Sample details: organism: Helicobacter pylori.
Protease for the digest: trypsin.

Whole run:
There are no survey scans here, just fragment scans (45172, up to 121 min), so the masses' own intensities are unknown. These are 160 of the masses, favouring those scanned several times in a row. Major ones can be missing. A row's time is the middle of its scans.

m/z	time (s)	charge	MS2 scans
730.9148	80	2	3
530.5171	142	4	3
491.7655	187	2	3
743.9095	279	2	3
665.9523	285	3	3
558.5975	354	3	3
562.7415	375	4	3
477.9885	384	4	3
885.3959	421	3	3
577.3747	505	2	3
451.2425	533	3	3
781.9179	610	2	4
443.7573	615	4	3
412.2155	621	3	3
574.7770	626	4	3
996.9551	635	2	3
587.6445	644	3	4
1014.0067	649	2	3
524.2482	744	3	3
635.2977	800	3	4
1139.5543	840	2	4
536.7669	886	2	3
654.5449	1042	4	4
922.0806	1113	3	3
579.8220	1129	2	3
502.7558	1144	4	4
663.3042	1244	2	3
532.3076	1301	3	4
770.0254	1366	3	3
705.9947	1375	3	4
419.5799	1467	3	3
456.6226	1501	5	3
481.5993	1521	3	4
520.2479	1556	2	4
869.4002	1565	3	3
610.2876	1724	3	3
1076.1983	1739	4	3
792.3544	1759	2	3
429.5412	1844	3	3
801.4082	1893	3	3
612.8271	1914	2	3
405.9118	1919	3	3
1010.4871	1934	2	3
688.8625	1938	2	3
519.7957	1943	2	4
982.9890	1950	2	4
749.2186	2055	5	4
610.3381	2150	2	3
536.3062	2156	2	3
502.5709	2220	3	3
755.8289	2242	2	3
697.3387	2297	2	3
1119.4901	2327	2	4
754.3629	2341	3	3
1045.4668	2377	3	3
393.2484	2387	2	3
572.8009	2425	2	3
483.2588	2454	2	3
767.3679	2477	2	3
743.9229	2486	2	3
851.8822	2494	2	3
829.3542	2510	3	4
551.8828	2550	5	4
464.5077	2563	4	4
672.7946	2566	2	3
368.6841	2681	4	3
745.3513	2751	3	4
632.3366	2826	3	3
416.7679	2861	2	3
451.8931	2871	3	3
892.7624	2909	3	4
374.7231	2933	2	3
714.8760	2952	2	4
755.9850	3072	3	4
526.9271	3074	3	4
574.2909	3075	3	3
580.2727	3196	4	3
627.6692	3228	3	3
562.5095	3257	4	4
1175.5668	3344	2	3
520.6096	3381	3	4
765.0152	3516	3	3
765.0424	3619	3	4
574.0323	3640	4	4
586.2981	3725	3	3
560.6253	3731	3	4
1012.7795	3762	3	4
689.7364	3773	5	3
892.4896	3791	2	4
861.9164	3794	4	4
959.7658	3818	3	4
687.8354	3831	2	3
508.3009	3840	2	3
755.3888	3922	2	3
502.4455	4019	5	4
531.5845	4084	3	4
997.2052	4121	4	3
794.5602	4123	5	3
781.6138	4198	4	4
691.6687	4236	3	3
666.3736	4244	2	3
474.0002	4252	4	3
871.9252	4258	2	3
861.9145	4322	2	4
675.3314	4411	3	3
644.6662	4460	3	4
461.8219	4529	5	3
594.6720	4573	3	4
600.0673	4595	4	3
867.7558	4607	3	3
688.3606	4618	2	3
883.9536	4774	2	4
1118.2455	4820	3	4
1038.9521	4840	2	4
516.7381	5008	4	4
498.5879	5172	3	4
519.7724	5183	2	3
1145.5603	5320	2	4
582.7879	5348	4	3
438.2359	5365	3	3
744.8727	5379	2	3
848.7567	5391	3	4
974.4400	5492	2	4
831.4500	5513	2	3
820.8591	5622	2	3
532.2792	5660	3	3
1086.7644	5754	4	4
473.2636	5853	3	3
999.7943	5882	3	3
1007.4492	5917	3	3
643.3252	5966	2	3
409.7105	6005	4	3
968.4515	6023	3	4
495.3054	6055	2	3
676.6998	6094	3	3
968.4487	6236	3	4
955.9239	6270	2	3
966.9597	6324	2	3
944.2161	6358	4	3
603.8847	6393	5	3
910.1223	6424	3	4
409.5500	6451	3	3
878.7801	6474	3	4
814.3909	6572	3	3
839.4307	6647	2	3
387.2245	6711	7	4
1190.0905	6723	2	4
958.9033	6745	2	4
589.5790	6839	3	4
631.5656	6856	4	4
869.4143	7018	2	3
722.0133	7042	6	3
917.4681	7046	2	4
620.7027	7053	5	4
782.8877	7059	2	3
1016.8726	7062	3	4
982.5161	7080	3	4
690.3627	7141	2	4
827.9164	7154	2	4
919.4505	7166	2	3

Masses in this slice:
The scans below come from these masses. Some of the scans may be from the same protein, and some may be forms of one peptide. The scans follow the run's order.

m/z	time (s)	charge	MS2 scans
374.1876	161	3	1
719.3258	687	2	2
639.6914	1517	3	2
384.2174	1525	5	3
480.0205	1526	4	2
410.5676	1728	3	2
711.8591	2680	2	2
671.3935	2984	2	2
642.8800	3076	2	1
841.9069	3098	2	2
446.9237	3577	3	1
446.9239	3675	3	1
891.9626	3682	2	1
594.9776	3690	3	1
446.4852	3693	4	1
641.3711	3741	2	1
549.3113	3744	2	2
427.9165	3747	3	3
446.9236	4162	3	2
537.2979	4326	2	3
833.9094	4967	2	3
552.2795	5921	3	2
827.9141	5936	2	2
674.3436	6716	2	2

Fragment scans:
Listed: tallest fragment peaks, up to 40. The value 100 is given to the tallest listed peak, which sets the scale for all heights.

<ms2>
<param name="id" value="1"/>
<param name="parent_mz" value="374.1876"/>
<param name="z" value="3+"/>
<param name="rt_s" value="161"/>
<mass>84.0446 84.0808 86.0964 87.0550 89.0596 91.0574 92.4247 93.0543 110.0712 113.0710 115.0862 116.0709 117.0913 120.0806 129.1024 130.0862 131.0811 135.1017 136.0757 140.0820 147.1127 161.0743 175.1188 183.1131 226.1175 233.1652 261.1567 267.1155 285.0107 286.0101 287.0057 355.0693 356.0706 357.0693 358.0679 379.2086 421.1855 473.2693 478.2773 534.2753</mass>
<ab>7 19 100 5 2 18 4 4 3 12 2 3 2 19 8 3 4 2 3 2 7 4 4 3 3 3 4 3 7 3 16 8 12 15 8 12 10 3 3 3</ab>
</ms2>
Likeliest peptide: GMEVGLIC(cam)NK
ID confidence: 90%
Fragment assignments: 86.10 (imm L/I) | 84.08 (imm K-NH3) | 421.19 (y(3)) | 129.10 (y(1)-H2O) | 84.04 (imm E-H2O) | 147.11 (y(1)) | 87.06 (imm N) | 131.08 (y(2)++) | 161.07 (a(2)) | 261.16 (y(2)) | 130.09 (y(1)-NH3) | 534.28 (y(4))

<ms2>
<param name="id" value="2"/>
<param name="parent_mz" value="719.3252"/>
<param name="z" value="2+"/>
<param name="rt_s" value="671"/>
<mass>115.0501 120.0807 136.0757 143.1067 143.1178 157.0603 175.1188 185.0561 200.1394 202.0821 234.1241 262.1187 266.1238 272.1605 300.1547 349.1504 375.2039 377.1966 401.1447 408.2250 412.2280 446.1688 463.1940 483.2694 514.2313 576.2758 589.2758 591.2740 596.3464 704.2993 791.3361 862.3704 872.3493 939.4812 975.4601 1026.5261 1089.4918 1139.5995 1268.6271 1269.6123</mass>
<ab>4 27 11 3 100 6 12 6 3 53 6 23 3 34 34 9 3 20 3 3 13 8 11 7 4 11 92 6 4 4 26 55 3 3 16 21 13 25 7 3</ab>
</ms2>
Likeliest peptide: SNFNIASDPDMAR
ID confidence: 99%
Fragment assignments: 589.28 (y(5)) | 862.37 (y(8)) | 202.08 (b(2)) | 272.16 (IAS internal) | 120.08 (imm F) | 791.34 (y(7)) | 262.12 (NF internal) | 377.20 (y(3)) | 975.46 (y(9)) | 1089.49 (y(10)) | 175.12 (y(1)) | 463.19 (b(4)) | 576.28 (b(5)) | 349.15 (b(3)) | 446.17 (b(4)-NH3) | 185.06 (b(2)-NH3) | 234.12 (NF-CO internal) | 704.30 (y(6)) | 375.20 (FNI internal)

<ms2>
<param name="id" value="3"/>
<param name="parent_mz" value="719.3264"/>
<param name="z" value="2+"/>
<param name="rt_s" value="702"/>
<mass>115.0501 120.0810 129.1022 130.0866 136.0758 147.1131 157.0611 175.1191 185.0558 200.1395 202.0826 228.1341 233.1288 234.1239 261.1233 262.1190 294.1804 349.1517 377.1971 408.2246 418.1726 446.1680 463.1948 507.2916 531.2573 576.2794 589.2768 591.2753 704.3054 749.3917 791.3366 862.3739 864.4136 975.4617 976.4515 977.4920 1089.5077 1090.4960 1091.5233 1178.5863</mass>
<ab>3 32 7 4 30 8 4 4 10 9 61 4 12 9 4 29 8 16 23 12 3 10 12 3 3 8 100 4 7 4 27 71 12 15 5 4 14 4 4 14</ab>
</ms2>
Same precursor as scan 2. Recurring here: scan 2's y(1), y(3), y(5), y(6), y(7), y(8), y(9) and y(10).
Likeliest peptide: SNFNIASDPDMAR
ID confidence: 99%
Fragment assignments: 589.28 (y(5)) | 862.37 (y(8)) | 202.08 (b(2)) | 120.08 (imm F) | 262.12 (NF internal) | 791.34 (y(7)) | 377.20 (y(3)) | 349.15 (b(3)) | 975.46 (y(9)) | 1089.51 (y(10)) | 463.19 (b(4)) | 446.17 (b(4)-NH3) | 185.06 (b(2)-NH3) | 234.12 (NF-CO internal) | 200.14 (NI-CO internal) | 576.28 (b(5)) | 704.31 (y(6)) | 228.13 (NI internal) | 175.12 (y(1))
Another precursor seems to contribute: YPSNLDNQVNFK (2+, m/z 719.85): 147.11 (y(1)) | 261.12 (b(2)) | 294.18 (y(2)) | 408.22 (y(3)) | 507.29 (y(4)) | 749.39 (y(6)) | 1178.59 (y(10))

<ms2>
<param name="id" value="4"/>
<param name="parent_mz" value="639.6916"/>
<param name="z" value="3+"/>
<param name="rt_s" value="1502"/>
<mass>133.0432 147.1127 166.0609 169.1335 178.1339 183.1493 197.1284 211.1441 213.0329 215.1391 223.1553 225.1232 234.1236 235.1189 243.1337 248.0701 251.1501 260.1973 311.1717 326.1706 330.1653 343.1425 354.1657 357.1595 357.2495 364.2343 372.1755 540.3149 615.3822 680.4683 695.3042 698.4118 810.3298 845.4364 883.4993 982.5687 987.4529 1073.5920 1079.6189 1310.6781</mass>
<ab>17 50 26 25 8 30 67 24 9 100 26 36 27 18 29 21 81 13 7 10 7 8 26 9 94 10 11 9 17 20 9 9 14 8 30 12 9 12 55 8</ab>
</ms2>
Likeliest peptide: LHINTHKYDDPLIPLK
ID confidence: 90%
Fragment assignments: 357.25 (y(3)) | 251.15 (b(2)) | 147.11 (y(1)) | 223.16 (a(2)) | 680.47 (y(6)) | 260.20 (y(2)) | 1073.59 (y(9)) | 364.23 (b(3)) | 326.17 (DPL internal)

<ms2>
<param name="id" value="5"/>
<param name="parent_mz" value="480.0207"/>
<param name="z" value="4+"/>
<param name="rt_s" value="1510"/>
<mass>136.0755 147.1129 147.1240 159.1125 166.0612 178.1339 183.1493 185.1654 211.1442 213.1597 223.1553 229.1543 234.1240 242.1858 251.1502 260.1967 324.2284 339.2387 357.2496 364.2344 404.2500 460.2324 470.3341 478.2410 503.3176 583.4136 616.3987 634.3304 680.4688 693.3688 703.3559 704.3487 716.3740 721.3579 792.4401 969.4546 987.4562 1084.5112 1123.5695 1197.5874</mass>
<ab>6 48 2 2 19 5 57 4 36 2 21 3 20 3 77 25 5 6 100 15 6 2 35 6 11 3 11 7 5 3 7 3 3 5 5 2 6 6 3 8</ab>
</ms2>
Same neutral mass as scan 4, in a different charge state and at about the same time. Recurring here: that scan's b(2), b(3), y(1), y(2), y(3) and y(6).
Likeliest peptide: LHINTHKYDDPLIPLK
ID confidence: 99%
Fragment assignments: 357.25 (y(3)) | 251.15 (b(2)) | 183.15 (PL-CO internal) | 147.11 (y(1)) | 211.14 (PL internal) | 470.33 (y(4)) | 260.20 (y(2)) | 223.16 (a(2)) | 364.23 (b(3)) | 136.08 (imm Y) | 339.24 (y(3)-H2O) | 324.23 (PLI internal) | 680.47 (y(6)) | 242.19 (y(2)-H2O) | 583.41 (y(5))
Another precursor seems to contribute: RYASVGSVIVASVK (3+, m/z 479.28): 404.25 (y(4)) | 478.24 (b(4)) | 503.32 (y(5)) | 616.40 (y(6)) | 634.33 (b(6)) | 721.36 (b(7))

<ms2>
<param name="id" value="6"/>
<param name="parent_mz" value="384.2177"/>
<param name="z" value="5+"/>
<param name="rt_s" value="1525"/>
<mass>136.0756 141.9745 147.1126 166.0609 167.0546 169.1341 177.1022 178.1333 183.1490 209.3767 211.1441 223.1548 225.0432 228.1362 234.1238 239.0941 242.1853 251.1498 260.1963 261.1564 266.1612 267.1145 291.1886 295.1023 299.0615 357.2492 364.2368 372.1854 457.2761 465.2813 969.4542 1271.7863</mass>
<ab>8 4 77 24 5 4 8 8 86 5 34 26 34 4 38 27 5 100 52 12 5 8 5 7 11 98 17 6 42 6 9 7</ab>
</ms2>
The same neutral mass as scan 4, at another charge and at about the same time. Shared peaks include scan 4's b(2), b(3), y(1), y(2) and y(3).
Likeliest peptide: LHINTHKYDDPLIPLK
ID confidence: 90%
Fragment assignments: 251.15 (b(2)) | 357.25 (y(3)) | 183.15 (PL-CO internal) | 147.11 (y(1)) | 260.20 (y(2)) | 211.14 (PL internal) | 223.15 (a(2)) | 364.24 (b(3)) | 136.08 (imm Y) | 242.19 (y(2)-H2O) | 266.16 (HK internal) | 228.14 (IN internal)

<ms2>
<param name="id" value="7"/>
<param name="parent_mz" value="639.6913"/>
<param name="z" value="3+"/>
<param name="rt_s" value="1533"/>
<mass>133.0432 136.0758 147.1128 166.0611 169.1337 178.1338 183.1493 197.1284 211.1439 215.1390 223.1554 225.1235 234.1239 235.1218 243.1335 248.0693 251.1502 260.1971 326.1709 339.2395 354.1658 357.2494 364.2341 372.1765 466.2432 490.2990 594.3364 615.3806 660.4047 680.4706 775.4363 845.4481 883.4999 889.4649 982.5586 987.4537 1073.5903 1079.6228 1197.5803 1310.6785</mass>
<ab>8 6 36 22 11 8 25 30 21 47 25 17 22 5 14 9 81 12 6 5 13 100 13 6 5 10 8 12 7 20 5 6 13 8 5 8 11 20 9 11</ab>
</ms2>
Same neutral mass as scan 6, in a different charge state and at about the same time. Shared peaks include scan 6's b(2), b(3), y(1), y(2) and y(3).
Likeliest peptide: LHINTHKYDDPLIPLK
ID confidence: 90%
Fragment assignments: 357.25 (y(3)) | 251.15 (b(2)) | 147.11 (y(1)) | 183.15 (PL-CO internal) | 223.16 (a(2)) | 211.14 (PL internal) | 680.47 (y(6)) | 364.23 (b(3)) | 260.20 (y(2)) | 1073.59 (y(9)) | 136.08 (imm Y) | 326.17 (DPL internal) | 339.24 (y(3)-H2O) | 466.24 (HINT internal)

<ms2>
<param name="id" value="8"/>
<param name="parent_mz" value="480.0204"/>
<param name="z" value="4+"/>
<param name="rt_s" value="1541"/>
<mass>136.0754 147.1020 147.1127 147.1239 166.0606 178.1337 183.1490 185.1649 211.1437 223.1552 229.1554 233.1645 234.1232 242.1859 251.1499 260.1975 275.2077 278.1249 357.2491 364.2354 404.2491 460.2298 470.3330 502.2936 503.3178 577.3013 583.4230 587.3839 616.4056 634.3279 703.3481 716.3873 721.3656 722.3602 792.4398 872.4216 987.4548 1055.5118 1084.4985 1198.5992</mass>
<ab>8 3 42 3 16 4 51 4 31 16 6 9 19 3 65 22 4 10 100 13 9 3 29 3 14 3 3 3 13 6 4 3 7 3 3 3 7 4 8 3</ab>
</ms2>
The same neutral mass as scan 6, in a different charge state and at about the same time. Recurring here: that scan's b(2), b(3), y(1), y(2) and y(3).
Likeliest peptide: LHINTHKYDDPLIPLK
ID confidence: 99%
Fragment assignments: 357.25 (y(3)) | 251.15 (b(2)) | 183.15 (PL-CO internal) | 147.11 (y(1)) | 211.14 (PL internal) | 470.33 (y(4)) | 260.20 (y(2)) | 223.16 (a(2)) | 364.24 (b(3)) | 136.08 (imm Y) | 583.42 (y(5)) | 242.19 (y(2)-H2O) | 716.39 (b(6))

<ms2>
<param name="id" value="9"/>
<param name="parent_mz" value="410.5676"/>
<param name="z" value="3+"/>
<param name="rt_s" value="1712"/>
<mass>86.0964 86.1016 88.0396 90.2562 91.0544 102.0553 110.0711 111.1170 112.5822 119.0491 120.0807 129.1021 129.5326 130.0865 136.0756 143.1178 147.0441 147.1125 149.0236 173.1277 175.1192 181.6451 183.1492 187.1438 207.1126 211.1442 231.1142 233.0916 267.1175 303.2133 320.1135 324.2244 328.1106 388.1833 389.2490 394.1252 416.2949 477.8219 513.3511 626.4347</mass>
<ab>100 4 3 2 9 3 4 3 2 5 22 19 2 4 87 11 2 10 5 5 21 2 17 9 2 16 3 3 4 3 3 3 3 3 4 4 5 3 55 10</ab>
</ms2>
Likeliest peptide: YDDPLIPLKR
ID confidence: 99%
Fragment assignments: 86.10 (imm L/I) | 136.08 (imm Y) | 513.35 (y(4)) | 175.12 (y(1)) | 183.15 (PL-CO internal) | 211.14 (PL internal) | 626.43 (y(5)) | 416.29 (y(3)) | 394.13 (b(3)) | 88.04 (imm D) | 303.21 (y(2))

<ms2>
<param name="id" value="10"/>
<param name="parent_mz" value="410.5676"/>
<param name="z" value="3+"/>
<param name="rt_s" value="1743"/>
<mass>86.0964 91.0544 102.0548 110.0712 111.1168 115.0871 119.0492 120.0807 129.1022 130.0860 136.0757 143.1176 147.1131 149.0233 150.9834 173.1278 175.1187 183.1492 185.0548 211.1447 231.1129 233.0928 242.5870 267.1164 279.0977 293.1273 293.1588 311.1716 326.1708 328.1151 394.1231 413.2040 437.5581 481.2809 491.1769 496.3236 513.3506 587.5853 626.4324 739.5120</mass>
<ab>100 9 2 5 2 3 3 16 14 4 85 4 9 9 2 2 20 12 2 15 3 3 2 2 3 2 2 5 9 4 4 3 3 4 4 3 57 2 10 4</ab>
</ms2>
The same precursor as scan 9. Recurring here: scan 9's b(3), y(1), y(4) and y(5).
Likeliest peptide: YDDPLIPLKR
ID confidence: 99%
Fragment assignments: 86.10 (imm L/I) | 136.08 (imm Y) | 513.35 (y(4)) | 175.12 (y(1)) | 211.14 (PL internal) | 183.15 (PL-CO internal) | 626.43 (y(5)) | 326.17 (DPL internal) | 491.18 (b(4)) | 328.12 (DDP internal) | 739.51 (y(6)) | 394.12 (b(3)) | 496.32 (y(4)-NH3) | 279.10 (b(2))

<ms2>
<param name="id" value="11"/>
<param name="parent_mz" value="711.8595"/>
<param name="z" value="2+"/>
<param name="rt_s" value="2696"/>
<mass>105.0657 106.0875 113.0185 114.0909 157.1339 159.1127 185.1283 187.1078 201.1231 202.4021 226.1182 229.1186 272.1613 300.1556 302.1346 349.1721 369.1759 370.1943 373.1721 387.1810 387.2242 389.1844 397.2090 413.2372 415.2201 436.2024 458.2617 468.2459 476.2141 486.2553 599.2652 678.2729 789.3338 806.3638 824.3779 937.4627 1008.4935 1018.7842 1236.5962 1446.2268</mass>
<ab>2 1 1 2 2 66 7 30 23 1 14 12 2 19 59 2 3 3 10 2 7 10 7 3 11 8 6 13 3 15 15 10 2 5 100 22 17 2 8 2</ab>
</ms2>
Likeliest peptide: SVDIAIPQYSSDK
ID confidence: 99%
Fragment assignments: 824.38 (y(7)) | 159.11 (a(2)) | 302.13 (b(3)) | 187.11 (b(2)) | 201.12 (DI-CO internal) | 937.46 (y(8)) | 300.16 (DIA internal) | 1008.49 (y(9)) | 599.27 (y(5)) | 486.26 (b(5)) | 226.12 (PQ internal) | 468.25 (b(5)-H2O) | 229.12 (DI internal) | 415.22 (b(4)) | 389.18 (PQY internal) | 678.27 (PQYSSD internal) | 436.20 (y(4)) | 387.22 (a(4)) | 185.13 (IA internal) | 397.21 (b(4)-H2O) | 458.26 (a(5)) | 806.36 (y(7)-H2O) | 476.21 (PQYS internal) | 413.24 (DIAI internal) | 157.13 (IA-CO internal) | 349.17 (y(3))

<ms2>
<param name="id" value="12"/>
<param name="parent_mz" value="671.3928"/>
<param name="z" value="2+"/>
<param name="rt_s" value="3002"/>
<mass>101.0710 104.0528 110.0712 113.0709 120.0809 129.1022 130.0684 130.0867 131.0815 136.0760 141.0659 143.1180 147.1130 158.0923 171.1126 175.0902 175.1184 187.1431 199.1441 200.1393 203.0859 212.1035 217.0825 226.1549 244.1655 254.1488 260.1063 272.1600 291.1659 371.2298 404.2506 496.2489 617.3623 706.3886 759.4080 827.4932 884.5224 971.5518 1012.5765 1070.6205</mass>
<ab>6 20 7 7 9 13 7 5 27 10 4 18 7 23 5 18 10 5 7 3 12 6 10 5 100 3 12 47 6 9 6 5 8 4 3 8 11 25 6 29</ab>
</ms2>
Likeliest peptide: (cam)-TIVSGPIGGVIGSK
ID confidence: 65%
Fragment assignments: 244.17 (a(2)) | 272.16 (b(2)) | 1070.62 (y(12)) | 131.08 (a(1)) | 971.55 (y(11)) | 143.12 (IG-CO internal) | 129.10 (y(1)-H2O) | 884.52 (y(10)) | 371.23 (b(3)) | 827.49 (y(9)) | 617.36 (y(7)) | 147.11 (y(1)) | 404.25 (y(4)) | 291.17 (y(3)) | 171.11 (IG internal) | 130.09 (y(1)-NH3) | 254.15 (b(2)-H2O)

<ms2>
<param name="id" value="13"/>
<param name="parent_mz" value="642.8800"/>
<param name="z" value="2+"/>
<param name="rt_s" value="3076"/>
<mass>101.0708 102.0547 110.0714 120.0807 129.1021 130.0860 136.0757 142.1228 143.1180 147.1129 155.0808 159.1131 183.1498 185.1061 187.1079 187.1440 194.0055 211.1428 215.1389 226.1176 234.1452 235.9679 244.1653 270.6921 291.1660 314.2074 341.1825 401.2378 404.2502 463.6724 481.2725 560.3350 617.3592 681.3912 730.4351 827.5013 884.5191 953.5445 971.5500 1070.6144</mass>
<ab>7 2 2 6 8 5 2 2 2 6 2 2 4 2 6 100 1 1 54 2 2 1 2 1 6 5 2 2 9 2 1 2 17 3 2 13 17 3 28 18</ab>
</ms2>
Likeliest peptide: TIVSGPIGGVIGSK
ID confidence: 99%
Fragment assignments: 187.14 (a(2)) | 215.14 (b(2)) | 971.55 (y(11)) | 1070.61 (y(12)) | 617.36 (y(7)) | 884.52 (y(10)) | 827.50 (y(9)) | 404.25 (y(4)) | 129.10 (y(1)-H2O) | 147.11 (y(1)) | 291.17 (y(3)) | 187.11 (VS internal) | 314.21 (b(3)) | 130.09 (y(1)-NH3) | 183.15 (PI-CO internal) | 953.54 (y(11)-H2O) | 155.08 (GP internal) | 560.34 (y(6)) | 341.18 (VSGP internal) | 159.11 (VS-CO internal) | 401.24 (b(4)) | 730.44 (y(8)) | 234.15 (y(2)) | 211.14 (PI internal)

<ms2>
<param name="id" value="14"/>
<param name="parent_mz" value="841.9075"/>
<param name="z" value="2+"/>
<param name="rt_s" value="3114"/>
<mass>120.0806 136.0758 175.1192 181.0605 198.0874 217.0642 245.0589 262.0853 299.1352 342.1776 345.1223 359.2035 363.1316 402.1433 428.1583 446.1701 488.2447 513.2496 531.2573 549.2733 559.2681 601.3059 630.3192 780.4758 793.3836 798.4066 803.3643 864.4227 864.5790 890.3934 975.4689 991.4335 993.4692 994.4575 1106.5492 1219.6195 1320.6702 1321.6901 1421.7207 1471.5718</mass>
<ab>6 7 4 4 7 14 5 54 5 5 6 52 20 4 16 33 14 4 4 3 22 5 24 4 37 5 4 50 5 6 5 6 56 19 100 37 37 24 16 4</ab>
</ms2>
Likeliest peptide: M(ox)NTTILEAYAAEPSR
ID confidence: 99%
Fragment assignments: 1106.55 (y(10)) | 993.47 (y(9)) | 262.09 (b(2)) | 359.20 (y(3)) | 864.42 (y(8)) | 793.38 (y(7)) | 1320.67 (y(12)) | 1219.62 (y(11)) | 446.17 (b(4)-H2O) | 630.32 (y(6)) | 363.13 (b(3)) | 1421.72 (y(13)) | 488.24 (y(4)) | 136.08 (imm Y) | 198.09 (b(2)-CH4SO) | 345.12 (b(3)-H2O) | 342.18 (y(3)-NH3) | 975.47 (y(9)-H2O) | 245.06 (b(2)-NH3) | 299.14 (b(3)-CH4SO) | 601.31 (y(11)-H2O++) | 175.12 (y(1))

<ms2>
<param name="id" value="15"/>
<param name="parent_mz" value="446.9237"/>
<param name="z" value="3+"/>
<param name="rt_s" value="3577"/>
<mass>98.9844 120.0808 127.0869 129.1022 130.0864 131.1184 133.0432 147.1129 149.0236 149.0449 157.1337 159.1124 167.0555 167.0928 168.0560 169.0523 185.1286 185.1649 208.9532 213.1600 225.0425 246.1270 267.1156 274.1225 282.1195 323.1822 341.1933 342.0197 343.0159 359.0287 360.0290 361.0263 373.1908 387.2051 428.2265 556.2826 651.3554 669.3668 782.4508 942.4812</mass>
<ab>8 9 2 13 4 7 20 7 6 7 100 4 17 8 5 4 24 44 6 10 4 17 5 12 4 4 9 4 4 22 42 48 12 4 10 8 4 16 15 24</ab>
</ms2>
Likeliest peptide: AIVIC(cam)LLQSH(cam)K
ID confidence: 90%
Fragment assignments: 157.13 (a(2)) | 942.48 (y(7)) | 185.13 (b(2)) | 133.04 (imm C(cam)) | 669.37 (y(5)) | 782.45 (y(6)) | 129.10 (y(1)-H2O) | 373.19 (VIC(cam) internal) | 428.23 (y(3)) | 341.19 (y(2)) | 556.28 (y(4)) | 147.11 (y(1)) | 387.21 (IC(cam)L internal) | 130.09 (y(1)-NH3) | 323.18 (y(2)-H2O) | 651.36 (y(5)-H2O)

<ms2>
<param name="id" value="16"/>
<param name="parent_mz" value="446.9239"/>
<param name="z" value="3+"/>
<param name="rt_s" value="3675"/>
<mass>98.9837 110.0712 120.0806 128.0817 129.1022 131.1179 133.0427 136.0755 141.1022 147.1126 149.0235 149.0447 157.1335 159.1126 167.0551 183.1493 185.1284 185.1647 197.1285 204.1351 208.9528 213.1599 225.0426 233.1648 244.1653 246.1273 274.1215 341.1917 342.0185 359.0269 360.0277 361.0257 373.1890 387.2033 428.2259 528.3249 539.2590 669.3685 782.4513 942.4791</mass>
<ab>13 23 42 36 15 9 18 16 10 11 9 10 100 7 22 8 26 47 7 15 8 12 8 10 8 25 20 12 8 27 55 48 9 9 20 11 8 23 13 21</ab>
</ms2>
The same precursor as scan 15, but 2 min later. Shared peaks include scan 15's b(2), y(1), y(2), y(3), y(5), y(6) and y(7).
Likeliest peptide: AIVIC(cam)LLQSH(cam)K
ID confidence: 75%
Fragment assignments: 157.13 (a(2)) | 185.13 (b(2)) | 110.07 (imm H) | 669.37 (y(5)) | 942.48 (y(7)) | 428.23 (y(3)) | 133.04 (imm C(cam)) | 129.10 (y(1)-H2O) | 782.45 (y(6)) | 341.19 (y(2)) | 147.11 (y(1)) | 373.19 (VIC(cam) internal) | 387.20 (IC(cam)L internal) | 539.26 (y(4)-NH3)

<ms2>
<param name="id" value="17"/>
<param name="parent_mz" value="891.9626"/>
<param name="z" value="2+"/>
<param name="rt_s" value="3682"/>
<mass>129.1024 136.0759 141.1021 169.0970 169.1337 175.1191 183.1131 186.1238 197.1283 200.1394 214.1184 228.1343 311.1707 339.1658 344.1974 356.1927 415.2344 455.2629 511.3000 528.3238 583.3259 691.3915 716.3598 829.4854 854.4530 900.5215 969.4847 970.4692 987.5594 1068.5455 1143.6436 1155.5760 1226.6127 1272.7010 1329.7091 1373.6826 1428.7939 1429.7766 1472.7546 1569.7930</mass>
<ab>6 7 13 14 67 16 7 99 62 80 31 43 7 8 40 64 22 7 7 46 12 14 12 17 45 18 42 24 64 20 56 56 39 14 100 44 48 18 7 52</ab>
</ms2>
Likeliest peptide: NVPVFASVDYYPQRK
ID confidence: 99%
Fragment assignments: 186.12 (a(2)) | 1155.58 (y(9)) | 1569.79 (y(13)) | 528.32 (y(4)) | 854.45 (y(6)) | 1373.68 (y(11)) | 969.48 (y(7)) | 344.20 (PVF internal) | 1226.61 (y(10)) | 214.12 (b(2)) | 415.23 (PVFA internal) | 1068.55 (y(8)) | 691.39 (y(5)) | 311.17 (b(3)) | 1472.75 (y(12)) | 511.30 (y(4)-NH3) | 136.08 (imm Y) | 129.10 (y(1)-H2O)

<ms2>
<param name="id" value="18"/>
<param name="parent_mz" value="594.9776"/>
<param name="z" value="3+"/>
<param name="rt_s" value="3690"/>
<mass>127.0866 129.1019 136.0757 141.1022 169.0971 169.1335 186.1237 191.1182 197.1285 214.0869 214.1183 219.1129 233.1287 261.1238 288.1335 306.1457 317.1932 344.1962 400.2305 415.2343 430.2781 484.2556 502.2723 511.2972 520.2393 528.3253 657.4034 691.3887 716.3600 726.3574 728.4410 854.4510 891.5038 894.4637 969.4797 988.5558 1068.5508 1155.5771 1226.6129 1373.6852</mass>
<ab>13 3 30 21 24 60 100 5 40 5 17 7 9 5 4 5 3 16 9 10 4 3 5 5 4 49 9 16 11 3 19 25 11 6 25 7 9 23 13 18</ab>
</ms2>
Same neutral mass as scan 17, at another charge and at about the same time. Recurring here: scan 17's y(4), y(5), y(6), y(7), y(8), y(9), y(10) and y(11).
Likeliest peptide: NVPVFASVDYYPQRK
ID confidence: 99%
Fragment assignments: 186.12 (a(2)) | 169.13 (VP-CO internal) | 528.33 (y(4)) | 197.13 (VP internal) | 136.08 (imm Y) | 969.48 (y(7)) | 854.45 (y(6)) | 1155.58 (y(9)) | 1373.69 (y(11)) | 214.12 (b(2)) | 344.20 (PVF internal) | 691.39 (y(5)) | 1226.61 (y(10)) | 415.23 (PVFA internal) | 1068.55 (y(8)) | 233.13 (YP-CO internal) | 219.11 (FA internal) | 511.30 (y(4)-NH3) | 261.12 (YP internal) | 191.12 (FA-CO internal) | 306.15 (FAS internal) | 288.13 (FAS-H2O internal) | 129.10 (y(1)-H2O)
Another precursor seems to contribute: DSPYANLIAAR (2+, m/z 595.81): 317.19 (y(3)) | 430.28 (y(4)) | 657.40 (y(6)) | 728.44 (y(7)) | 891.50 (y(8)) | 988.56 (y(9))

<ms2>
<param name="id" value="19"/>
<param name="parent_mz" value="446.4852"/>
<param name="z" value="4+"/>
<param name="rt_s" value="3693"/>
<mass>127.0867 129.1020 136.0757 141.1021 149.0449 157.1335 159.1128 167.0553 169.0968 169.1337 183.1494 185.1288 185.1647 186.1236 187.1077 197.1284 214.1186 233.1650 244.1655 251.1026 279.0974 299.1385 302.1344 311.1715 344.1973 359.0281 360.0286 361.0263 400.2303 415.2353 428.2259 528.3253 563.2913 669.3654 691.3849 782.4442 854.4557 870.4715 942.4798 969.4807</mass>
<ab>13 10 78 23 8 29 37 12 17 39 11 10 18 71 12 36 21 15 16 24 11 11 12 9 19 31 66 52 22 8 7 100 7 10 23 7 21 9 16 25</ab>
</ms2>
The same neutral mass as scan 18, at another charge and at about the same time. Recurring here: that scan's b(2), y(4), y(5), y(6) and y(7).
Likeliest peptide: NVPVFASVDYYPQRK
ID confidence: 90%
Fragment assignments: 528.33 (y(4)) | 136.08 (imm Y) | 186.12 (a(2)) | 969.48 (y(7)) | 691.38 (y(5)) | 214.12 (b(2)) | 854.46 (y(6)) | 344.20 (PVF internal) | 302.13 (SVD internal) | 129.10 (y(1)-H2O) | 311.17 (b(3)) | 415.24 (PVFA internal)

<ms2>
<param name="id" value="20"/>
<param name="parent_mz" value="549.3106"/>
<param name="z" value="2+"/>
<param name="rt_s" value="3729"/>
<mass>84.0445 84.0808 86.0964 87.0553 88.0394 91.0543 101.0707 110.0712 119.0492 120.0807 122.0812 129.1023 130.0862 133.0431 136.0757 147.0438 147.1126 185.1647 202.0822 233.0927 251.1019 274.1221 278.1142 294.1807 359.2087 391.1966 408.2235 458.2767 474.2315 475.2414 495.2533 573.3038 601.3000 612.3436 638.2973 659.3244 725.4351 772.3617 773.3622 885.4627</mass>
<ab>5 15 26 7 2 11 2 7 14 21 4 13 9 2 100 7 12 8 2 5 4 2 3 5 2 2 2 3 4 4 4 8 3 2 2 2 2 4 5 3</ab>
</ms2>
Likeliest peptide: VIC(cam)LLQSHK
ID confidence: 80%
Fragment assignments: 86.10 (imm L/I) | 84.08 (imm K-NH3) | 129.10 (y(1)-H2O) | 147.11 (y(1)) | 130.09 (y(1)-NH3) | 185.16 (a(2)) | 110.07 (imm H) | 84.04 (imm Q-NH3) | 885.46 (y(7)) | 612.34 (y(5)) | 725.44 (y(6)) | 101.07 (imm Q) | 133.04 (imm C(cam))

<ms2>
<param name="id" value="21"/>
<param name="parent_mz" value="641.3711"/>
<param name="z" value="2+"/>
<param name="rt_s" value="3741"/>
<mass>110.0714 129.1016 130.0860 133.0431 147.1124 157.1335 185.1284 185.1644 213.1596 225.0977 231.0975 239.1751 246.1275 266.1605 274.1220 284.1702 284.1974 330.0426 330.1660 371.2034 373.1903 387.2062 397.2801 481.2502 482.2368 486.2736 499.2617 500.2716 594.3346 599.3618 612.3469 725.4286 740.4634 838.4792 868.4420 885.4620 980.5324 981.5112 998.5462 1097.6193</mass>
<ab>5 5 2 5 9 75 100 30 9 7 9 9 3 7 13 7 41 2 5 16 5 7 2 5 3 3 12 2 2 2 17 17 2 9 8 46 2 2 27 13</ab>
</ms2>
Relative to scan 15, the neutral mass is about 57.02 Da lighter. Recurring here: that scan's b(2) and y(1). Moved by the same mass: scan 15's y(2) to 284.17, y(3) to 371.20, y(4) to 499.26, y(5) to 612.35, y(6) to 725.43.
Likeliest peptide: AIVIC(cam)LLQSHK
ID confidence: 99%
Fragment assignments: 185.13 (b(2)) | 157.13 (a(2)) | 885.46 (y(7)) | 284.20 (b(3)) | 185.16 (IV-CO internal) | 998.55 (y(8)) | 612.35 (y(5)) | 725.43 (y(6)) | 371.20 (y(3)) | 1097.62 (y(9)) | 274.12 (IC(cam) internal) | 499.26 (y(4)) | 147.11 (y(1)) | 213.16 (IV internal) | 868.44 (y(7)-NH3) | 284.17 (y(2)) | 225.10 (SH internal) | 266.16 (y(2)-H2O) | 387.21 (IC(cam)L internal) | 481.25 (y(4)-H2O) | 110.07 (imm H) | 133.04 (imm C(cam)) | 129.10 (y(1)-H2O) | 373.19 (VIC(cam) internal) | 482.24 (y(4)-NH3) | 486.27 (IVIC(cam) internal) | 246.13 (IC(cam)-CO internal) | 594.33 (y(5)-H2O) | 397.28 (b(4)) | 980.53 (y(8)-H2O) | 981.51 (y(8)-NH3) | 130.09 (y(1)-NH3)

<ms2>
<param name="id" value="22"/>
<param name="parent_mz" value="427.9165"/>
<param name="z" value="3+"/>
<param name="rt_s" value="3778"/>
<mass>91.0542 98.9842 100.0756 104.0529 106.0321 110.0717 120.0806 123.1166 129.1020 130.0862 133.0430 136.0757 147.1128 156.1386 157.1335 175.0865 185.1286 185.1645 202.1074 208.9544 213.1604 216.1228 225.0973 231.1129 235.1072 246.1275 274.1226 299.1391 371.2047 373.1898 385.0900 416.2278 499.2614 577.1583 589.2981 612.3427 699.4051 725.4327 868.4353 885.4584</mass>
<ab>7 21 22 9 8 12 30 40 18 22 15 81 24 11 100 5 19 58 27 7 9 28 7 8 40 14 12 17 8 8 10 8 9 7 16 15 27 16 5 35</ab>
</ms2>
The same neutral mass as scan 21, in a different charge state. Recurring here: that scan's b(2), y(1), y(3), y(4), y(5), y(6) and y(7).
Likeliest peptide: AIVIC(cam)LLQSHK
ID confidence: 99%
Fragment assignments: 157.13 (a(2)) | 885.46 (y(7)) | 147.11 (y(1)) | 130.09 (y(1)-NH3) | 185.13 (b(2)) | 129.10 (y(1)-H2O) | 725.43 (y(6)) | 612.34 (y(5)) | 133.04 (imm C(cam)) | 110.07 (imm H) | 499.26 (y(4)) | 371.20 (y(3)) | 373.19 (VIC(cam) internal) | 868.44 (y(7)-NH3)

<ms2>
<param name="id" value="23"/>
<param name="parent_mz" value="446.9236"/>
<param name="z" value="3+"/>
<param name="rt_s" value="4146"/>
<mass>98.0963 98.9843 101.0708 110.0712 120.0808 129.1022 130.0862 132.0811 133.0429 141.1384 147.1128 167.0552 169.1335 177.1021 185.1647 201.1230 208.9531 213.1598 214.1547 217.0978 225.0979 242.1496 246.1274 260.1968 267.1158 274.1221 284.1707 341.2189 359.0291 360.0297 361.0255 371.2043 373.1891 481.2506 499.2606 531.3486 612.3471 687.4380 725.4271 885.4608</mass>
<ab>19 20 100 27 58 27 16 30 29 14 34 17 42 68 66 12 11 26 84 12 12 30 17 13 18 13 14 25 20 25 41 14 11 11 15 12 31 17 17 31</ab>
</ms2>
Relative to scan 22, the neutral mass is about 57.02 Da heavier. Shared peaks include scan 22's y(1), y(3), y(4), y(5), y(6) and y(7). Moved by the same mass: scan 22's b(2) to 242.15.
Likeliest peptide: (cam)-AIVIC(cam)LLQSHK
ID confidence: 70%
Fragment assignments: 101.07 (a(1)) | 214.15 (a(2)) | 177.10 (y(3)-H2O++) | 185.16 (IV-CO internal) | 147.11 (y(1)) | 612.35 (y(5)) | 885.46 (y(7)) | 242.15 (b(2)) | 133.04 (imm C(cam)) | 129.10 (y(1)-H2O) | 110.07 (imm H) | 213.16 (IV internal) | 341.22 (b(3)) | 246.13 (IC(cam)-CO internal) | 725.43 (y(6)) | 130.09 (y(1)-NH3) | 499.26 (y(4)) | 284.17 (y(2)) | 371.20 (y(3)) | 274.12 (IC(cam) internal) | 225.10 (SH internal) | 373.19 (VIC(cam) internal) | 481.25 (y(4)-H2O)

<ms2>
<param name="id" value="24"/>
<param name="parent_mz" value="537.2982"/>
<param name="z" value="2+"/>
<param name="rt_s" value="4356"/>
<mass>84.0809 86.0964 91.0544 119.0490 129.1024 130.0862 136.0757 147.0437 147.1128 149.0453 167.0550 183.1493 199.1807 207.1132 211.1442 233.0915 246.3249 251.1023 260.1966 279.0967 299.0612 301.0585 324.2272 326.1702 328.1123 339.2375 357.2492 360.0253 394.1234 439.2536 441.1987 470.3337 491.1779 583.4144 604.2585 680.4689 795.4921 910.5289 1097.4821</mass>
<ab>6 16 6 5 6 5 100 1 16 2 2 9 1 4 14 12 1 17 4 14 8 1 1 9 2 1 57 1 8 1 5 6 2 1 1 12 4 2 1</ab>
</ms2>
Relative to scan 9, this peptide measures about 156.10 Da lighter. The peaks in common include scan 9's b(3). Shifted by that mass: that scan's y(2) to 147.11 (y(1) here), y(3) to 260.20 (y(2) here), y(4) to 357.25 (y(3) here), y(5) to 470.33 (y(4) here).
Likeliest peptide: YDDPLIPLK
ID confidence: 99%
Fragment assignments: 136.08 (imm Y) | 357.25 (y(3)) | 251.10 (a(2)) | 147.11 (y(1)) | 86.10 (imm L/I) | 211.14 (PL internal) | 279.10 (b(2)) | 680.47 (y(6)) | 183.15 (PL-CO internal) | 326.17 (DPL internal) | 394.12 (b(3)) | 470.33 (y(4)) | 84.08 (imm K-NH3) | 129.10 (y(1)-H2O) | 441.20 (DDPL internal) | 130.09 (y(1)-NH3) | 795.49 (y(7)) | 260.20 (y(2)) | 910.53 (y(8)) | 328.11 (DDP internal) | 491.18 (b(4)) | 324.23 (PLI internal) | 583.41 (y(5)) | 339.24 (y(3)-H2O) | 604.26 (b(5)) | 439.25 (DPLI internal)

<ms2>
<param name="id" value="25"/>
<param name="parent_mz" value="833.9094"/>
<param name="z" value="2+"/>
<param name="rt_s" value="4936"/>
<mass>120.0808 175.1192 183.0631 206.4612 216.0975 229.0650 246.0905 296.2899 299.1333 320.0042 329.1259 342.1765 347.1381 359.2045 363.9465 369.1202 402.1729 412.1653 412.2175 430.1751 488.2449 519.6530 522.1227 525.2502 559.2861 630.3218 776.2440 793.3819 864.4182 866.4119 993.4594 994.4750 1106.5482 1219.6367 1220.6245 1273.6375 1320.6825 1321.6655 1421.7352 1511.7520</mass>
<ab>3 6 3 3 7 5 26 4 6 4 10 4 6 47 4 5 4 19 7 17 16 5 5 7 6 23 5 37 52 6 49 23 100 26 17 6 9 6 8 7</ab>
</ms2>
Relative to scan 14, this peptide measures about 16.00 Da lighter. Recurring here: that scan's y(6), y(7), y(8), y(9), y(10), y(11), y(12) and y(13). Moved by the same mass: scan 14's b(2) to 246.09, b(3) to 347.14.
Likeliest peptide: MNTTILEAYAAEPSR
ID confidence: 99%
Fragment assignments: 1106.55 (y(10)) | 864.42 (y(8)) | 993.46 (y(9)) | 359.20 (y(3)) | 793.38 (y(7)) | 1219.64 (y(11)) | 246.09 (b(2)) | 630.32 (y(6)) | 430.18 (b(4)-H2O) | 488.24 (y(4)) | 329.13 (b(3)-H2O) | 1320.68 (y(12)) | 1421.74 (y(13)) | 216.10 (NT internal) | 347.14 (b(3)) | 559.29 (y(5)) | 175.12 (y(1)) | 229.07 (b(2)-NH3) | 342.18 (y(3)-NH3)

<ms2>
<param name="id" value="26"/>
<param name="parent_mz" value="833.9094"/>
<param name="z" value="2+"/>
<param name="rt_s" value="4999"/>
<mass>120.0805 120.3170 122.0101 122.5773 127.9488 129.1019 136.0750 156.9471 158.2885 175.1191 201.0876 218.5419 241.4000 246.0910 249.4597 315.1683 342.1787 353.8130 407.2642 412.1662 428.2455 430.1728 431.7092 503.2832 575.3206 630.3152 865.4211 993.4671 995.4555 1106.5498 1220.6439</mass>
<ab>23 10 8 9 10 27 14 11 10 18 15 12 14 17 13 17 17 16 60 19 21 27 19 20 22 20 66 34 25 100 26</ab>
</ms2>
The same precursor as scan 25. The peaks in common include that scan's b(2), y(1), y(6), y(9) and y(10).
Likeliest peptide: MNTTILEAYAAEPSR
ID confidence: 90%
Fragment assignments: 1106.55 (y(10)) | 993.47 (y(9)) | 430.17 (b(4)-H2O) | 630.32 (y(6)) | 175.12 (y(1)) | 246.09 (b(2)) | 342.18 (y(3)-NH3) | 136.08 (imm Y)

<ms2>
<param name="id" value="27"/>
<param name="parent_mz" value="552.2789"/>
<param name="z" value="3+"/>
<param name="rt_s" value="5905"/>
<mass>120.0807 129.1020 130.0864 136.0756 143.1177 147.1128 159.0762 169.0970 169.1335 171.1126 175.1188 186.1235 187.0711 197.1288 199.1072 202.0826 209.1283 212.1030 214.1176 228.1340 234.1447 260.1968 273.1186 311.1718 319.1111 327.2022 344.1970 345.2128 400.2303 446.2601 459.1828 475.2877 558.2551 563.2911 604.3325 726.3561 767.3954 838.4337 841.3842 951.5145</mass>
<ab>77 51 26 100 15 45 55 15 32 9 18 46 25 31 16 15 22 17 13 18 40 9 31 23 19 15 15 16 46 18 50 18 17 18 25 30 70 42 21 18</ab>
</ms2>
Relative to scan 17, the neutral mass is about 128.10 Da lighter. Shared peaks include scan 17's b(2) and b(3). Moved by the same mass: scan 17's y(4) to 400.23 (y(3) here), y(5) to 563.29 (y(4) here), y(6) to 726.36 (y(5) here), y(7) to 841.38 (y(6) here).
Likeliest peptide: NVPVFASVDYYPQR
ID confidence: 99%
Fragment assignments: 136.08 (imm Y) | 120.08 (imm F) | 400.23 (y(3)) | 186.12 (a(2)) | 726.36 (y(5)) | 311.17 (b(3)) | 841.38 (y(6)) | 563.29 (y(4)) | 175.12 (y(1)) | 344.20 (PVF internal) | 214.12 (b(2))

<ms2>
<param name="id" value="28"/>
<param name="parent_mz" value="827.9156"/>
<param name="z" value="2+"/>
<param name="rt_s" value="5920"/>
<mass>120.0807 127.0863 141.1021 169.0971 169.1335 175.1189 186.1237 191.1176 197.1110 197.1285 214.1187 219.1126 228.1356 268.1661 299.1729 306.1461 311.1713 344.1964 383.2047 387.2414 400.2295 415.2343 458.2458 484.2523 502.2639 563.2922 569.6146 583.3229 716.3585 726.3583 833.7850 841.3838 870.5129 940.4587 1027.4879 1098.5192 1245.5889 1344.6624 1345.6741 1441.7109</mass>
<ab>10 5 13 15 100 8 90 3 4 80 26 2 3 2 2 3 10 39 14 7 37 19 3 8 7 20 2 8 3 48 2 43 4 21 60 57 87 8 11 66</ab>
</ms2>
Same neutral mass as scan 27, at another charge and at about the same time. Shared peaks include that scan's b(2), b(3), y(1), y(3), y(4), y(5) and y(6).
Likeliest peptide: NVPVFASVDYYPQR
ID confidence: 99%
Fragment assignments: 169.13 (VP-CO internal) | 186.12 (a(2)) | 1245.59 (y(10)) | 197.13 (VP internal) | 1441.71 (y(12)) | 1027.49 (y(8)) | 1098.52 (y(9)) | 726.36 (y(5)) | 841.38 (y(6)) | 344.20 (PVF internal) | 400.23 (y(3)) | 214.12 (b(2)) | 940.46 (y(7)) | 563.29 (y(4)) | 415.23 (PVFA internal) | 383.20 (y(3)-NH3) | 1345.67 (y(11) M+1) | 311.17 (b(3)) | 120.08 (imm F) | 175.12 (y(1)) | 1344.66 (y(11)) | 502.26 (PVFAS internal) | 306.15 (FAS internal) | 191.12 (FA-CO internal) | 219.11 (FA internal)

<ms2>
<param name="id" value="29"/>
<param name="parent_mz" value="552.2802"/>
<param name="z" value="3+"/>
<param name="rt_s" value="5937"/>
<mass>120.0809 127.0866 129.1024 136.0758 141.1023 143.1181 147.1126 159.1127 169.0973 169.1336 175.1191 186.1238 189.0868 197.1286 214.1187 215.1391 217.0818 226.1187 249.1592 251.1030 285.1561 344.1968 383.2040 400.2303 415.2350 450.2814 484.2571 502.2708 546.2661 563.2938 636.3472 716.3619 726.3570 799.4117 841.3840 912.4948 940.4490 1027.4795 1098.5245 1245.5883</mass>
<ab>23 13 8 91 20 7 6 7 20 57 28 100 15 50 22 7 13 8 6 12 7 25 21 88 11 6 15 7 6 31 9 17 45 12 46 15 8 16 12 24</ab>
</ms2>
Same neutral mass as scan 28, at another charge and at about the same time. The peaks in common include scan 28's y(3), y(4), y(5), y(6), y(7), y(8), y(9) and y(10).
Likeliest peptide: NVPVFASVDYYPQR
ID confidence: 99%
Fragment assignments: 186.12 (a(2)) | 136.08 (imm Y) | 400.23 (y(3)) | 169.13 (VP-CO internal) | 197.13 (VP internal) | 841.38 (y(6)) | 726.36 (y(5)) | 563.29 (y(4)) | 175.12 (y(1)) | 344.20 (PVF internal) | 1245.59 (y(10)) | 120.08 (imm F) | 214.12 (b(2)) | 383.20 (y(3)-NH3) | 1027.48 (y(8)) | 1098.52 (y(9)) | 415.24 (PVFA internal) | 226.12 (PQ internal) | 940.45 (y(7))

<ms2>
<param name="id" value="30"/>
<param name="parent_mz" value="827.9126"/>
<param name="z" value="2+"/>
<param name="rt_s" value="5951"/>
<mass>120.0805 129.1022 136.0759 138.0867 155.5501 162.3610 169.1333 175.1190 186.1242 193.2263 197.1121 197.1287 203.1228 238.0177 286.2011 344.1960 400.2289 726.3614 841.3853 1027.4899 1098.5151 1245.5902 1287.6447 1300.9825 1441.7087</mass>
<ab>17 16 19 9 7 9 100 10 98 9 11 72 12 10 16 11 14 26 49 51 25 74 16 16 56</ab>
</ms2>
The same neutral mass as scan 27, in a different charge state. The peaks in common include scan 27's y(1), y(3), y(5) and y(6).
Likeliest peptide: NVPVFASVDYYPQR
ID confidence: 99%
Fragment assignments: 169.13 (VP-CO internal) | 186.12 (a(2)) | 1245.59 (y(10)) | 197.13 (VP internal) | 1441.71 (y(12)) | 1027.49 (y(8)) | 841.39 (y(6)) | 726.36 (y(5)) | 1098.52 (y(9)) | 136.08 (imm Y) | 120.08 (imm F) | 400.23 (y(3)) | 344.20 (PVF internal) | 175.12 (y(1))

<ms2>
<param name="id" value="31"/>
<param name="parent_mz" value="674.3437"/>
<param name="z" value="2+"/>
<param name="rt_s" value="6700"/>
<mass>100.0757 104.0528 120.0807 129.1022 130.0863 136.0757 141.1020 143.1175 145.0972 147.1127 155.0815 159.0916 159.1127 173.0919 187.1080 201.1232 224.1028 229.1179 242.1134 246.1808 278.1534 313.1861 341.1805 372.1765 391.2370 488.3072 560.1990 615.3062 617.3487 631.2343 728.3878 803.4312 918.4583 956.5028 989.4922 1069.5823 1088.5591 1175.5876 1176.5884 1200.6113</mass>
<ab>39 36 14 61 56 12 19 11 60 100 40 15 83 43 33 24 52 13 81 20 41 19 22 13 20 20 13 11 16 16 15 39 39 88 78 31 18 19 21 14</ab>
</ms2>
Likeliest peptide: ATSVADWEEIVK
ID confidence: 99%
Fragment assignments: 147.11 (y(1)) | 159.11 (SV-CO internal) | 242.11 (b(3)-H2O) | 989.49 (y(8)) | 129.10 (y(1)-H2O) | 145.10 (a(2)) | 130.09 (y(1)-NH3) | 173.09 (b(2)) | 155.08 (b(2)-H2O) | 803.43 (y(6)) | 918.46 (y(7)) | 187.11 (SV internal) | 341.18 (b(4)-H2O) | 1176.59 (y(10) M+1) | 246.18 (y(2)) | 488.31 (y(4)) | 1175.59 (y(10)) | 1088.56 (y(9)) | 617.35 (y(5)) | 159.09 (imm W) | 372.18 (EEI internal) | 560.20 (DWEE internal)

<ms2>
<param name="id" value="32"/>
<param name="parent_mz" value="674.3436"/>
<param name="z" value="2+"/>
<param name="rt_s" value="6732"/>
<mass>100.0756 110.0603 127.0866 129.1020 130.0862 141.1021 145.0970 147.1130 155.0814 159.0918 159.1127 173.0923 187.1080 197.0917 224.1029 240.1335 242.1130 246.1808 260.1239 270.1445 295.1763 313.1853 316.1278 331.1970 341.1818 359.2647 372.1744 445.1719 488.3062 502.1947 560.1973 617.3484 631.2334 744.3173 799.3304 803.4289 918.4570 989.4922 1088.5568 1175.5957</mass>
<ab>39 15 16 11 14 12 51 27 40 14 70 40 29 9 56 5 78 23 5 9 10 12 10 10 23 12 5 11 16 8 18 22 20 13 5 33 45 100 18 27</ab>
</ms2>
Same precursor as scan 31. Shared peaks include that scan's y(2), y(4), y(5), y(6), y(7), y(8), y(9) and y(10).
Likeliest peptide: ATSVADWEEIVK
ID confidence: 99%
Fragment assignments: 989.49 (y(8)) | 242.11 (b(3)-H2O) | 159.11 (SV-CO internal) | 145.10 (a(2)) | 918.46 (y(7)) | 155.08 (b(2)-H2O) | 173.09 (b(2)) | 803.43 (y(6)) | 187.11 (SV internal) | 147.11 (y(1)) | 1175.60 (y(10)) | 341.18 (b(4)-H2O) | 246.18 (y(2)) | 617.35 (y(5)) | 560.20 (DWEE internal) | 1088.56 (y(9)) | 488.31 (y(4)) | 159.09 (imm W) | 130.09 (y(1)-NH3) | 359.26 (y(3)) | 445.17 (WEE internal) | 129.10 (y(1)-H2O) | 316.13 (WE internal) | 502.19 (ADWE internal) | 260.12 (b(3)) | 372.17 (EEI internal)

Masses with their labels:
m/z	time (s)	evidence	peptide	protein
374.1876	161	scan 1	GMEVGLIC(cam)NK	Hydantoinase/oxoprolinase family protein (A0AAW8XF78)
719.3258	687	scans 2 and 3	SNFNIASDPDMAR	Hydantoinase/oxoprolinase family protein (A0AAW8XF78)
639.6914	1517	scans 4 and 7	LHINTHKYDDPLIPLK	Hydantoinase/oxoprolinase family protein (A0AAW8XF78)
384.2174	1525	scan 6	LHINTHKYDDPLIPLK	Hydantoinase/oxoprolinase family protein (A0AAW8XF78)
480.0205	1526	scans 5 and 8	LHINTHKYDDPLIPLK	Hydantoinase/oxoprolinase family protein (A0AAW8XF78)
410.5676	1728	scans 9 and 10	YDDPLIPLKR	Hydantoinase/oxoprolinase family protein (A0AAW8XF78)
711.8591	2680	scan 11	SVDIAIPQYSSDK	Hydantoinase/oxoprolinase family protein (A0AAW8XF78)
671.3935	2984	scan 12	(cam)-TIVSGPIGGVIGSK (uncertain)	Hydantoinase/oxoprolinase family protein (A0AAW8XF78), if the peptide is right
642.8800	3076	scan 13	TIVSGPIGGVIGSK	Hydantoinase/oxoprolinase family protein (A0AAW8XF78)
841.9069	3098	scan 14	M(ox)NTTILEAYAAEPSR	Hydantoinase/oxoprolinase family protein (A0AAW8XF78)
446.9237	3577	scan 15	AIVIC(cam)LLQSH(cam)K	Hydantoinase/oxoprolinase family protein (A0AAW8XF78)
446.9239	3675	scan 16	AIVIC(cam)LLQSH(cam)K (uncertain)	Hydantoinase/oxoprolinase family protein (A0AAW8XF78), if the peptide is right
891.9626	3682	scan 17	NVPVFASVDYYPQRK	a variant or close relative of Hydantoinase/oxoprolinase family protein (A0AAW8XF78)
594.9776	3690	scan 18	NVPVFASVDYYPQRK	a variant or close relative of Hydantoinase/oxoprolinase family protein (A0AAW8XF78)
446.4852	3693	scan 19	NVPVFASVDYYPQRK	a variant or close relative of Hydantoinase/oxoprolinase family protein (A0AAW8XF78)
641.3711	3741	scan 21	AIVIC(cam)LLQSHK	Hydantoinase/oxoprolinase family protein (A0AAW8XF78)
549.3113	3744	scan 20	VIC(cam)LLQSHK (uncertain)	Hydantoinase/oxoprolinase family protein (A0AAW8XF78), if the peptide is right
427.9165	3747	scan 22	AIVIC(cam)LLQSHK	Hydantoinase/oxoprolinase family protein (A0AAW8XF78)
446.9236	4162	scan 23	(cam)-AIVIC(cam)LLQSHK (uncertain)	Hydantoinase/oxoprolinase family protein (A0AAW8XF78), if the peptide is right
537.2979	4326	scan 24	YDDPLIPLK	Hydantoinase/oxoprolinase family protein (A0AAW8XF78)
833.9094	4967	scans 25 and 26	MNTTILEAYAAEPSR	Hydantoinase/oxoprolinase family protein (A0AAW8XF78)
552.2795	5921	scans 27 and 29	NVPVFASVDYYPQR	a variant or close relative of Hydantoinase/oxoprolinase family protein (A0AAW8XF78)
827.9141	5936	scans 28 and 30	NVPVFASVDYYPQR	a variant or close relative of Hydantoinase/oxoprolinase family protein (A0AAW8XF78)
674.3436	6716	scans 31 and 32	ATSVADWEEIVK	a variant or close relative of Hydantoinase/oxoprolinase family protein (A0AAW8XF78)

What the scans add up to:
- Scans 1, 2, 3, 4, 5, 6, 7, 8, 9, 10, 11, 13, 14, 15, 17, 18, 19, 21, 22, 24, 25, 26, 27, 28, 29, 30, 31 and 32: 12 peptides of Hydantoinase/oxoprolinase family protein (RGC53_06750, A0AAW8XF78) or of its close relatives. Scans 12, 16, 20 and 23 may belong here too.